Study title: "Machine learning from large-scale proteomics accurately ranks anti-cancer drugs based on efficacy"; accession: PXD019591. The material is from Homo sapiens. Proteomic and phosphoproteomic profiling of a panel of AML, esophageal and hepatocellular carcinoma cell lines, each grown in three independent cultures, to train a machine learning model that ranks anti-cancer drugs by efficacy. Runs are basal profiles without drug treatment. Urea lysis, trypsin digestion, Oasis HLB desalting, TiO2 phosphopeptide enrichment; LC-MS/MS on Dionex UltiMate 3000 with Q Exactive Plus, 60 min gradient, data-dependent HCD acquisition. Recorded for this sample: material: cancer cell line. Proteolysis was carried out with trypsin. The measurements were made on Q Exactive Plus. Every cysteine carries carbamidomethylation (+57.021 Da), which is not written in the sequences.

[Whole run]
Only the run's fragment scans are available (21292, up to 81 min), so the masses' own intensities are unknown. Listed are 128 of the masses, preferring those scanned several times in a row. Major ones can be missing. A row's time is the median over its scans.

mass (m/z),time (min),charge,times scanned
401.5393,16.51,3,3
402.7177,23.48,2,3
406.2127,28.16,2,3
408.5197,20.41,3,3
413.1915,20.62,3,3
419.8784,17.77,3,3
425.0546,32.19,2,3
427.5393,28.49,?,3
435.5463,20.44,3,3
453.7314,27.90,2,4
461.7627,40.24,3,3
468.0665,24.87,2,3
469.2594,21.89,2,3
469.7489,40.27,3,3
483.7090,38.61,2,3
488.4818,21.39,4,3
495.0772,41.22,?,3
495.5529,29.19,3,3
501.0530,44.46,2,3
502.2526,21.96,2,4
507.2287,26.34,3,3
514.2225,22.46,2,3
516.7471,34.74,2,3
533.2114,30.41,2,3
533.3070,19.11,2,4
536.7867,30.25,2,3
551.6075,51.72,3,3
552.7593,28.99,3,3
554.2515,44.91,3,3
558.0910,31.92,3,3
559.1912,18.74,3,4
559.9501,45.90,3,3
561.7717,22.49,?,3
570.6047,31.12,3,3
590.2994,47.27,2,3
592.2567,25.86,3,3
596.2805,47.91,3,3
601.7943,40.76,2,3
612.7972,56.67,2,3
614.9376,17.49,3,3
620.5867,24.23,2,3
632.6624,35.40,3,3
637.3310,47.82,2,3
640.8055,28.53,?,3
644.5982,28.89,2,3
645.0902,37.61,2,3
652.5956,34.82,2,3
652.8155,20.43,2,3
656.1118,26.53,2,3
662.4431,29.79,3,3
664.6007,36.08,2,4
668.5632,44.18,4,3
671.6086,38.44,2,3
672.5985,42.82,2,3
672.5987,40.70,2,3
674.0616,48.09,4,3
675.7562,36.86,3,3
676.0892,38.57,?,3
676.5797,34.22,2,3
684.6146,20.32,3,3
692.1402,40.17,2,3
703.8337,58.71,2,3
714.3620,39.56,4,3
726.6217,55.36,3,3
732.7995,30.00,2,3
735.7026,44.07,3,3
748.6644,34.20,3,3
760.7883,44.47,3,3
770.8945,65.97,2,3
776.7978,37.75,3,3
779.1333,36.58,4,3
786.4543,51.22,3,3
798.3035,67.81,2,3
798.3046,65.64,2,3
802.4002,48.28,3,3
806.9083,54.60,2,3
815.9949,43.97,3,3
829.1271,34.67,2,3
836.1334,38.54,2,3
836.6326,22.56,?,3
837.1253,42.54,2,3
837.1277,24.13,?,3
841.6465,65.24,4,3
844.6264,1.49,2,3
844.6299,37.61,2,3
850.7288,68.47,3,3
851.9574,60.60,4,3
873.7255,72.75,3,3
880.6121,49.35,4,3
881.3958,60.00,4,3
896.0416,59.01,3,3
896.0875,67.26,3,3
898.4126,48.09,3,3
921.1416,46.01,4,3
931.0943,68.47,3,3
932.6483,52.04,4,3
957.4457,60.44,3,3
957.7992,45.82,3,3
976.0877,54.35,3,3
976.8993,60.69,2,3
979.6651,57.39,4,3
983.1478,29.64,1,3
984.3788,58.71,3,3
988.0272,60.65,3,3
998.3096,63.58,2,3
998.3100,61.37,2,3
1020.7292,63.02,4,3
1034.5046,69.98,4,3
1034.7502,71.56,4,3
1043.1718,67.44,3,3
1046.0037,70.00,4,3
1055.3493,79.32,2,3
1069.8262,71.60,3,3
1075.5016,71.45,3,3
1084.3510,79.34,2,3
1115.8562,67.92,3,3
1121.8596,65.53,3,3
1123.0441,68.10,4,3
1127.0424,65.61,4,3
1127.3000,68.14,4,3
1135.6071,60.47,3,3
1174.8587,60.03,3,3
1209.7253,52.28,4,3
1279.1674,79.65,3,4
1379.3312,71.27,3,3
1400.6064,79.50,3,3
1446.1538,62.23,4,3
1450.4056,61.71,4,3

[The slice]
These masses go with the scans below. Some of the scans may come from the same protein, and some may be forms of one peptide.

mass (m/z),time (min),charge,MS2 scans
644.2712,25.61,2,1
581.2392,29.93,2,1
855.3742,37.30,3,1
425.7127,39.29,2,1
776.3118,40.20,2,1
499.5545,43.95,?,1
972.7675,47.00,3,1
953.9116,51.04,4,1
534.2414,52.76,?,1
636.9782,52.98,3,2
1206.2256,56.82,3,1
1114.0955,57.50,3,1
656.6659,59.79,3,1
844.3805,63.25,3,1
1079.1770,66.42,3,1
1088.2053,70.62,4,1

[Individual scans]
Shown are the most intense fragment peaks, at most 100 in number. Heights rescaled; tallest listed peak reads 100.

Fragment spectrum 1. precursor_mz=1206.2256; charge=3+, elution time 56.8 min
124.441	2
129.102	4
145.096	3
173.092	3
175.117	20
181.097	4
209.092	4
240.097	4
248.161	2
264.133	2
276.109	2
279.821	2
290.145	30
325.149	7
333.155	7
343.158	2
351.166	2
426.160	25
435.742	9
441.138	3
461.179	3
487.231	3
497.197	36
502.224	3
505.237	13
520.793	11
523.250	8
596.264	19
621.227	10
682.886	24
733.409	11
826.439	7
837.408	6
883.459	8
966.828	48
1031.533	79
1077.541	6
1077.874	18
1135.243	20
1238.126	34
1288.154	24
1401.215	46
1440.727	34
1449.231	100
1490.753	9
Candidate sequences: {"TAST[Phospho]PT[Phospho]PPQTGGGLEPQANGETPQVAVIVRPDDR": "35%", "TAS[Phospho]TPT[Phospho]PPQTGGGLEPQANGETPQVAVIVRPDDR": "30%", "TAST[Phospho]PTPPQT[Phospho]GGGLEPQANGETPQVAVIVRPDDR": "10%", "TAS[Phospho]TPTPPQT[Phospho]GGGLEPQANGETPQVAVIVRPDDR": "10%"}
Positional isomers that this scan does not fully resolve.
Source protein: Eukaryotic translation initiation factor 4 gamma 1 (EIF4G1, Q04637)
Ions assigned for the first candidate: a2 145.096, b2 173.092, y1 175.117, y2 290.145, b4-H3PO4 343.158, y7(2+) 435.742, b4 441.138, y4 502.224, y9(2+) 520.793, b6-H3PO4 621.227, y12(2+) 682.886, y13(2+) 733.409, y15(2+) 826.439, y16(2+) 883.459, y19(2+) 1031.533, y24(2+) 1238.126, y27(2+) 1401.215, y28-H2O(2+) 1440.727

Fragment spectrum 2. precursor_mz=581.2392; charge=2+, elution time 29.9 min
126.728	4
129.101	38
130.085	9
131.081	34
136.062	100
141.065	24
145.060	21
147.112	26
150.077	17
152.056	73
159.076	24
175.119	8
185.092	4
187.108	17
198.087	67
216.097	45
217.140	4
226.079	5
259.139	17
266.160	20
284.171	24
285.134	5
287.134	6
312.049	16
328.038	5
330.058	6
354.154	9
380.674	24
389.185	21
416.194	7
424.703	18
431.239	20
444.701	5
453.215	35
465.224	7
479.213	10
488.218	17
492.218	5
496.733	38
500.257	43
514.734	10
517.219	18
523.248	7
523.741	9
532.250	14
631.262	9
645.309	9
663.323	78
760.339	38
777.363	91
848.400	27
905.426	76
Candidate sequences: {"ASGANYS[Phospho]FHK": "99%"}
Source protein: Drebrin-like protein (DBNL, Q9UJU6)
Ions assigned: y1-H2O 129.101, y1-NH3 130.085, a2 131.081, b2-H2O 141.065, internal SG 145.060, y1 147.112, b2 159.076, b3-H2O 198.087, b3 216.097, a4 259.139, y2-H2O 266.160, y2 284.171, internal FH 285.134, b4 287.134, y6-H3PO4(2+) 389.185, y7-H3PO4(2+) 424.703, y3 431.239, y8-H3PO4(2+) 453.215, y9-H3PO4(2+) 496.733, y4-H3PO4 500.257, prec-H3PO4(2+) 532.250, y5-H3PO4 663.323, y6-H3PO4 777.363, y7-H3PO4 848.400, y8-H3PO4 905.426

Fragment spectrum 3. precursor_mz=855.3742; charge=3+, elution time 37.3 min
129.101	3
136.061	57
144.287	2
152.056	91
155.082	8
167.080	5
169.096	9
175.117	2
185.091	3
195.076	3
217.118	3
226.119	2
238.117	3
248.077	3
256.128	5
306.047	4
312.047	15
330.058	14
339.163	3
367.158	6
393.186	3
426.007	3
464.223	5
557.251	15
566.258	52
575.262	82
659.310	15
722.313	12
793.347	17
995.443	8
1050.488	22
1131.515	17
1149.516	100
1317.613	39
Candidate sequences: {"AS[Phospho]PEPQRENASPAPGTTAEEAMSR": "80%", "ASPEPQRENAS[Phospho]PAPGTTAEEAMSR": "5%"}
Positional isomers that this scan does not fully resolve.
Source protein: Large proline-rich protein BAG6 (BAG6, P46379)
Ions assigned for the first candidate: internal PG 155.082, internal SP-H2O 167.080, internal PA 169.096, y1 175.117, internal SP 185.091, internal PQ 226.119, b3-H3PO4 238.117, internal ASP 256.128, b4-H3PO4 367.158, y3 393.186, y4 464.223, internal PGTTAE 557.251, y11-H2O(2+) 566.258, y11(2+) 575.262, y13(2+) 659.310, y6 722.313, y7 793.347, y9 995.443, y20(2+) 1050.488, y11-H2O 1131.515, y11 1149.516, y13 1317.613

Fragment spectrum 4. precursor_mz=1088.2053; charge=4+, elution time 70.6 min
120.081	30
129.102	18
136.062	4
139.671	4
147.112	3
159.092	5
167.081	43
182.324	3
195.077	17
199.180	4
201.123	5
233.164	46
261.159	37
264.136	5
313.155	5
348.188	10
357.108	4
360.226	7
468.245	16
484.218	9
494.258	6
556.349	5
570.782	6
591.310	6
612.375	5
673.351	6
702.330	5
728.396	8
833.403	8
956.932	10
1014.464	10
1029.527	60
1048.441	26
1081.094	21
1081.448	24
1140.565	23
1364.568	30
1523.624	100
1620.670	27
Candidate sequences: {"FIVTLDGVPS[Phospho]PPGYMS[Phospho]DQEEDMCFEGMKPVNQTAASNK": "45%", "FIVTLDGVPS[Phospho]PPGY[Phospho]MSDQEEDMCFEGMKPVNQTAASNK": "15%", "FIVT[Phospho]LDGVPS[Phospho]PPGYMSDQEEDMCFEGMKPVNQTAASNK": "15%", "FIVT[Phospho]LDGVPSPPGYMS[Phospho]DQEEDMCFEGMKPVNQTAASNK": "5%"}
Positional isomers that this scan does not fully resolve.
Source protein: Zinc finger CCCH domain-containing protein 14 (ZC3H14, Q6PJT7)
Ions assigned for the first candidate: imm F 120.081, y1-H2O 129.102, y1 147.112, internal VT 201.123, a2 233.164, b2 261.159, y3 348.188, b3 360.226, b5-H2O 556.349, y6 591.310, y13(2+) 673.351, y7-NH3 702.330, b7-H2O 728.396, y8 833.403, y17(2+) 956.932, y18(2+) 1014.464, y10 1029.527, y28(3+) 1081.094, y27-H3PO4(2+) 1523.624

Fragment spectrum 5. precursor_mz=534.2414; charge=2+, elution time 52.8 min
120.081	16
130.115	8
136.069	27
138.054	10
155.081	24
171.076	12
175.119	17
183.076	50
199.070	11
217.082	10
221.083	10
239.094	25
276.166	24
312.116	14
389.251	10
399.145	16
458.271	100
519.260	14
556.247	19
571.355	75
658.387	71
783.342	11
Candidate sequences: {"[Gln->pyro-Glu]-QAESLS[Phospho]LTR": "99%"}
Source protein: Pericentriolar material 1 protein (PCM1, Q15154)
Ions assigned: a2 155.081, y1 175.119, b2 183.076, internal ES-H2O 199.070, internal ES 217.082, y2 276.166, b3 312.116, y3 389.251, y4-H3PO4 458.271, y4 556.247, y5-H3PO4 571.355, y6-H3PO4 658.387

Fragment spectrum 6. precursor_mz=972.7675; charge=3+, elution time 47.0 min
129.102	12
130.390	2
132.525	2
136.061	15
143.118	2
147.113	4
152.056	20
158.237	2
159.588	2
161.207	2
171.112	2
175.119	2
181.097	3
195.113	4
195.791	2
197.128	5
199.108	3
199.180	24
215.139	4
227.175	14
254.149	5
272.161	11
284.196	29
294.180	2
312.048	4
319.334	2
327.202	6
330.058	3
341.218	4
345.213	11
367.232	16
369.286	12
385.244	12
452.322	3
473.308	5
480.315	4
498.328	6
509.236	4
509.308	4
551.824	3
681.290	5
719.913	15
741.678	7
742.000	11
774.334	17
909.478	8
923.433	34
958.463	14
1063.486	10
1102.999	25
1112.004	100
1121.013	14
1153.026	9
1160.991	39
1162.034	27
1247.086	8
Candidate sequences: {"LLGLTPPEGGAGDRSEEEAS[Phospho]S[Phospho]TEKPTK": "15%", "LLGLTPPEGGAGDRS[Phospho]EEEASS[Phospho]TEKPTK": "10%", "LLGLTPPEGGAGDRS[Phospho]EEEAS[Phospho]STEKPTK": "10%", "LLGLTPPEGGAGDRSEEEAS[Phospho]ST[Phospho]EKPTK": "5%"}
Positional isomers that this scan does not fully resolve.
Source protein: Nucleolar protein 12 (NOL12, Q9UGY1), if the peptide is right
Ions assigned for the first candidate: y1-H2O 129.102, y1 147.113, a2 199.180, b2 227.175, internal GLT-H2O 254.149, internal GLT 272.161, b3 284.196, y3-H2O 327.202, y3 345.213, internal LGLT 385.244, y4 473.308, b5-H2O 480.315, b5 498.328, internal PPEGGA 509.236, y22-H3PO4(2+) 1160.991

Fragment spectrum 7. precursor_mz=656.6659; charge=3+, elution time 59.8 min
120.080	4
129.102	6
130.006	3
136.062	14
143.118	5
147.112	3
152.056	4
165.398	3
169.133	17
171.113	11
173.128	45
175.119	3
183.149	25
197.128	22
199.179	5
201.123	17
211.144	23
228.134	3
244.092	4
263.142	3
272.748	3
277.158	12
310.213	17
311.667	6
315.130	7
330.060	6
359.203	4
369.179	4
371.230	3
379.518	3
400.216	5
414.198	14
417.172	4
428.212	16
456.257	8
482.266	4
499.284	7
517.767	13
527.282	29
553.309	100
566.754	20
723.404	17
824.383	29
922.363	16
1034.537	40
Candidate sequences: {"VAENIPVIPLSDS[Phospho]PPPSR": "98%"}
Source protein: NK-tumor recognition protein (NKTR, P30414)
Ions assigned: a2 143.118, internal PV-CO 169.133, b2 171.113, internal LS-CO 173.128, y1 175.119, internal IP-CO 183.149, internal PV 197.128, internal LS 201.123, internal IP 211.144, internal NI 228.134, internal EN 244.092, y5(2+) 277.158, internal IPV 310.213, y6-H3PO4(2+) 311.667, internal AEN 315.130, y3 359.203, y7-H3PO4(2+) 369.179, b4 414.198, internal AENI 428.212, y4 456.257, a5 499.284, y10-H3PO4(2+) 517.767, b5 527.282, y5 553.309, y10(2+) 566.754, b7 723.404, y8-H3PO4 824.383, y8 922.363

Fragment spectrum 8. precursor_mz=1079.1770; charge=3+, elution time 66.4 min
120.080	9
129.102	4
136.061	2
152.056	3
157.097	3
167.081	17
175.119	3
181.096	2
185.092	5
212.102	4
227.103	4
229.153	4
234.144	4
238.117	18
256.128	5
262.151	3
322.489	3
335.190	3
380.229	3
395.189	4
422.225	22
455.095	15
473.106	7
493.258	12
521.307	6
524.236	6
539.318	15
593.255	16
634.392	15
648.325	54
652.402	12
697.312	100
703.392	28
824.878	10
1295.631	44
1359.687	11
Candidate sequences: {"ATGPVLISTADFEGPMPSAPPEAES[Phospho]PLASTSK": "90%"}
Source protein: Biorientation of chromosomes in cell division protein 1-like 1 (BOD1L1, Q8NFC6)
Ions assigned: imm F 120.080, y1-H2O 129.102, internal PS-CO 157.097, internal PS-H2O 167.081, internal PS 185.092, b3-H2O 212.102, internal PE 227.103, y2 234.144, internal TGP-H2O 238.117, internal TGP 256.128, y3 335.190, internal APPE 395.189, y4 422.225, y5 493.258, b6-H2O 521.307, internal PPEAE 524.236, b6 539.318, b7-H2O 634.392, y13-H3PO4(2+) 648.325, b7 652.402, y13(2+) 697.312, y7 703.392, y16(2+) 824.878, y13-H3PO4 1295.631, b14 1359.687

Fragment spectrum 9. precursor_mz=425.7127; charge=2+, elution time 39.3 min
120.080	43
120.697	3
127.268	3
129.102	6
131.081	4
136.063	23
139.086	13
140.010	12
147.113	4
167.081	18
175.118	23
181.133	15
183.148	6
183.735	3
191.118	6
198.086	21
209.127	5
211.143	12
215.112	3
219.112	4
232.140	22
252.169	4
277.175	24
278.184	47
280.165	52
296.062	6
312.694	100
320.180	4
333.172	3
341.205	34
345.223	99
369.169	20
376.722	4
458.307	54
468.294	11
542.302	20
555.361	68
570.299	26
Candidate sequences: {"NT[Phospho]PLIGR": "99%"}
Source protein: Protein tweety homolog 3 (TTYH3, Q9C0H2)
Ions assigned: y1 175.118, internal PL-CO 183.148, b2-H3PO4 198.086, internal PL 211.143, y2-NH3 215.112, y2 232.140, y5(2+) 278.184, b2 296.062, y3 345.223, prec-H3PO4(2+) 376.722, y4 458.307, y5 555.361

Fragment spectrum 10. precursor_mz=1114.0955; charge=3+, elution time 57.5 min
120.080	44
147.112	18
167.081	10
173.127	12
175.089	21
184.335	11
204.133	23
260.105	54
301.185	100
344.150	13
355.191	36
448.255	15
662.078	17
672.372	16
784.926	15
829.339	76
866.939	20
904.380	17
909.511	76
Candidate sequences: {"MAGFDGSAWDEEEEEPPDHQY[Phospho]YNDFPGK": "30%", "MAGFDGSAWDEEEEEPPDHQYY[Phospho]NDFPGK": "25%"}
Positional isomers that this scan does not fully resolve.
Source protein: SHC-transforming protein 1 (SHC1, P29353), if the peptide is right
Ions assigned for the first candidate: imm F 120.080, y1 147.112, a2 175.089, y2 204.133, b3 260.105, y3 301.185, y4 448.255, y13(2+) 829.339

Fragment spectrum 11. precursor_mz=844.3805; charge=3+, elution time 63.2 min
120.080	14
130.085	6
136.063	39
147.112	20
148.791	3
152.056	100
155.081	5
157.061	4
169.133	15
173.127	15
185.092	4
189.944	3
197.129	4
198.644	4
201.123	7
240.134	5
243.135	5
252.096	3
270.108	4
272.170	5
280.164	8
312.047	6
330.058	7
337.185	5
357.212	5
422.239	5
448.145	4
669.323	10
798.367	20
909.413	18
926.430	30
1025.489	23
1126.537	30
Candidate sequences: {"[Gln->pyro-Glu]-QKS[Phospho]LDSDLSDGPVTVQEFM[Oxidation]EVK": "40%", "[Gln->pyro-Glu]-QKSLDSDLS[Phospho]DGPVTVQEFM[Oxidation]EVK": "30%", "[Gln->pyro-Glu]-QKSLDS[Phospho]DLSDGPVTVQEFM[Oxidation]EVK": "20%"}
Positional isomers that this scan does not fully resolve.
Source protein: ARF GTPase-activating protein GIT2 (GIT2, Q14161)
Ions assigned for the first candidate: imm F 120.080, y1-NH3 130.085, y1 147.112, b3-H3PO4(2+) 155.081, internal PV-CO 169.133, internal LS-CO 173.127, internal PV 197.129, internal LS 201.123, b2 240.134, b4-NH3(2+) 252.096, internal DGP 270.108, y3-H2O 357.212, b4-H3PO4 422.239, y5 669.323, y6 798.367, y7 926.430, y8 1025.489, y9 1126.537

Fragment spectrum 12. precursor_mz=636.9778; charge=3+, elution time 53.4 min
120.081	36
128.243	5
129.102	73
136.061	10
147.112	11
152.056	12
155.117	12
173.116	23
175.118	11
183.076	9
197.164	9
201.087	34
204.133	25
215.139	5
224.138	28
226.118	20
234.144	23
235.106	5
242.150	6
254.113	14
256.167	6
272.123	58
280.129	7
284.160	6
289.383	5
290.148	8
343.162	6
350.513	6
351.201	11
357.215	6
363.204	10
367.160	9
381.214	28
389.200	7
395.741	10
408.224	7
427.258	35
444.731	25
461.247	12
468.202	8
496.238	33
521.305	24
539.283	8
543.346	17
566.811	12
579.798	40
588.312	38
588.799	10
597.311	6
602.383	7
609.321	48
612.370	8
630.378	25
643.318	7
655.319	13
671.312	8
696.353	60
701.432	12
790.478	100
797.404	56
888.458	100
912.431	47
Candidate sequences: {"KITSLSSS[Phospho]LDTSLDFSK": "50%", "KITSLSS[Phospho]SLDTSLDFSK": "45%"}
Positional isomers that this scan does not fully resolve.
Source protein: UV radiation resistance-associated gene protein (UVRAG, Q9P2Y5)
Ions assigned for the first candidate: imm F 120.081, y1-H2O 129.102, y1 147.112, y2 234.144, y3-H2O 363.204, y3 381.214, internal TSLS 389.200, y4 496.238, b5 543.346, a6 602.383, y5 609.321, b6-H2O 612.370, b6 630.378, y6 696.353, y7 797.404, y8 912.431

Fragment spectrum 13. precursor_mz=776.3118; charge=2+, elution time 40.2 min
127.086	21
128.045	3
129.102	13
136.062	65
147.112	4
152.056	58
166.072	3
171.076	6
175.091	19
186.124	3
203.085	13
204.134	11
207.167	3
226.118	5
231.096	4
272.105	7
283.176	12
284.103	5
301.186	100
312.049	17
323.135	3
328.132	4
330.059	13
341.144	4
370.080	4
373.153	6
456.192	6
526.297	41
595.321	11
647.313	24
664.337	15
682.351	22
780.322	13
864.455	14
Candidate sequences: {"AMS[Phospho]TTSISS[Phospho]PQPGK": "75%", "AMSTT[Phospho]SISS[Phospho]PQPGK": "10%", "AMST[Phospho]TSISS[Phospho]PQPGK": "5%"}
Positional isomers that this scan does not fully resolve.
Source protein: Drebrin-like protein (DBNL, Q9UJU6)
Ions assigned for the first candidate: y1-H2O 129.102, y1 147.112, a2 175.091, y2-H2O 186.124, b2 203.085, y2 204.134, internal PQ 226.118, b3-H3PO4 272.105, y3-H2O 283.176, y3 301.186, b3 370.080, b4-H3PO4 373.153, y5 526.297, y6-H3PO4 595.321, y7-H3PO4 682.351, y7 780.322

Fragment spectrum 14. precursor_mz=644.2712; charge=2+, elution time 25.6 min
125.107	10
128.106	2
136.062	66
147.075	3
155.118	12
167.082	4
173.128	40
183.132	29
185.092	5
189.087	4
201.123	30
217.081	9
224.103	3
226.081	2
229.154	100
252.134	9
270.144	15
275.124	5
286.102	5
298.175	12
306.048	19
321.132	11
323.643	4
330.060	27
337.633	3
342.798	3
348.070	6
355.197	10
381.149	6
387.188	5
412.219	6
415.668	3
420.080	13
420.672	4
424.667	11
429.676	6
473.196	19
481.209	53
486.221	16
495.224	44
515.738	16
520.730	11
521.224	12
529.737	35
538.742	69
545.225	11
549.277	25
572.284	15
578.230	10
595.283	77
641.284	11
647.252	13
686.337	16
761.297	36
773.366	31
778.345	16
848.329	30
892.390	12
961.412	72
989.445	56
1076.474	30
Candidate sequences: {"LSSESHHGGS[Phospho]PI": "99%"}
Source protein: YTH domain-containing protein 1 (YTHDC1, Q96MU7)
Ions assigned: a2 173.128, internal SE-CO 189.087, b2 201.123, internal SE 217.081, y2 229.154, b3-H2O 270.144, internal HH 275.124, y3-H3PO4 298.175, y4-H3PO4 355.197, y8-H3PO4(2+) 387.188, y5-H3PO4 412.219, b10-H3PO4(2+) 481.209, b5-H2O 486.221, y10-H3PO4(2+) 495.224, b11-H3PO4(2+) 529.737, y11-H3PO4(2+) 538.742, y6-H3PO4 549.277, prec-H3PO4(2+) 595.283, b6 641.284, y6 647.252, y7-H3PO4 686.337, y8-H3PO4 773.366, b7 778.345, b9 892.390, b10-H3PO4 961.412, y10-H3PO4 989.445, y11-H3PO4 1076.474

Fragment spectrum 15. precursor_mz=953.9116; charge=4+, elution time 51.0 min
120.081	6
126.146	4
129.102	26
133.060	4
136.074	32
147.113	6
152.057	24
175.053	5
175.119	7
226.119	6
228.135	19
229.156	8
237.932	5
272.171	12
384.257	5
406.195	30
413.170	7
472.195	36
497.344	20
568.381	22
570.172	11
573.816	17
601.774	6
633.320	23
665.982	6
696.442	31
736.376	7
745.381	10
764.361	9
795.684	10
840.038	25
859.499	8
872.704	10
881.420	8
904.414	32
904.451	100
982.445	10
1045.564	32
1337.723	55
Candidate sequences: {"KAALLAQYADVTDEEDEADEKDDS[Phospho]GATTM[Oxidation]NIGSDK": "55%", "KAALLAQYADVT[Phospho]DEEDEADEKDDSGATTM[Oxidation]NIGSDK": "20%", "KAALLAQYADVTDEEDEADEKDDSGAT[Phospho]TM[Oxidation]NIGSDK": "5%"}
Positional isomers that this scan does not fully resolve.
Source protein: Coiled-coil domain-containing protein 43 (CCDC43, Q96MW1)
Ions assigned for the first candidate: y1-H2O 129.102, imm Y 136.074, y1 147.113, b4 384.257, y4 406.195, b5 497.344, b6 568.381, y6 633.320, b7 696.442, b14-H2O(2+) 736.376, b14(2+) 745.381, b8 859.499, y9 982.445, b10 1045.564

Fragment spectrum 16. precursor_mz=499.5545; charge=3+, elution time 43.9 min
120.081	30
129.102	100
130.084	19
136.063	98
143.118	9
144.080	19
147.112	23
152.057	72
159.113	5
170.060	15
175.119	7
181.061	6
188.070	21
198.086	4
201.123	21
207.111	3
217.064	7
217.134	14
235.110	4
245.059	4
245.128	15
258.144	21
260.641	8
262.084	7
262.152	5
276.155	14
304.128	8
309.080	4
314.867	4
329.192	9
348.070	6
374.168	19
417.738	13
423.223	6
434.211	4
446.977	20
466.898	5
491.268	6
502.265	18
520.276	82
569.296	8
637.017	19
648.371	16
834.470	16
Candidate sequences: {"M[Oxidation]NS[Phospho]SFSVKPFEK": "65%", "M[Oxidation]NSS[Phospho]FSVKPFEK": "35%"}
Positional isomers that this scan does not fully resolve.
Source protein: C-myc promoter-binding protein (DENND4A, Q7Z401)
Ions assigned for the first candidate: imm F 120.081, y1-H2O 129.102, y1 147.112, b2-CH4SO 198.086, b2-NH3 245.059, y2-H2O 258.144, y4(2+) 260.641, b2 262.084, y2 276.155, internal PFE 374.168, y7(2+) 417.738, y3 423.223, prec-H3PO4(3+) 466.898, y8(2+) 491.268, y4-H2O 502.265, y4 520.276, y10-H3PO4(2+) 569.296, y5 648.371, y7 834.470

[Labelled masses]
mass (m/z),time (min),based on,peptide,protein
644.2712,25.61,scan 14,LSSESHHGGS[Phospho]PI,YTHDC1
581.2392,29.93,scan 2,ASGANYS[Phospho]FHK,DBNL
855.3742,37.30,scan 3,AS[Phospho]PEPQRENASPAPGTTAEEAMSR (site uncertain),BAG6
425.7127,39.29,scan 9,NT[Phospho]PLIGR,TTYH3
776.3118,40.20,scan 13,AMS[Phospho]TTSISS[Phospho]PQPGK (site uncertain),DBNL
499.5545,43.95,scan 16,M[Oxidation]NS[Phospho]SFSVKPFEK (site uncertain),DENND4A
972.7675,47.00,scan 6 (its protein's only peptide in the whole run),LLGLTPPEGGAGDRSEEEAS[Phospho]S[Phospho]TEKPTK (only a guess),"NOL12, if the peptide is right (rests on one peptide)"
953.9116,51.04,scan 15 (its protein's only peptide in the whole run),KAALLAQYADVTDEEDEADEKDDS[Phospho]GATTM[Oxidation]NIGSDK (site uncertain),CCDC43 (rests on one peptide)
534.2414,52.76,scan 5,[Gln->pyro-Glu]-QAESLS[Phospho]LTR,PCM1
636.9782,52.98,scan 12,KITSLSSS[Phospho]LDTSLDFSK (site uncertain),UVRAG
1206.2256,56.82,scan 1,TAST[Phospho]PT[Phospho]PPQTGGGLEPQANGETPQVAVIVRPDDR (site uncertain),EIF4G1
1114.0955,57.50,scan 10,MAGFDGSAWDEEEEEPPDHQY[Phospho]YNDFPGK (only a guess),"SHC1, if the peptide is right"
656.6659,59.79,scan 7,VAENIPVIPLSDS[Phospho]PPPSR,NKTR
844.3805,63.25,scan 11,[Gln->pyro-Glu]-QKS[Phospho]LDSDLSDGPVTVQEFM[Oxidation]EVK (site uncertain),GIT2
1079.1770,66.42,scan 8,ATGPVLISTADFEGPMPSAPPEAES[Phospho]PLASTSK,BOD1L1
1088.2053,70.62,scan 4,FIVTLDGVPS[Phospho]PPGYMS[Phospho]DQEEDMCFEGMKPVNQTAASNK (site uncertain),ZC3H14

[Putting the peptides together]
- Scans 2 and 13: 2 peptides of Drebrin-like protein (DBNL, Q9UJU6). These scans cover residues 135-144 and 267-280 of its 430 residues.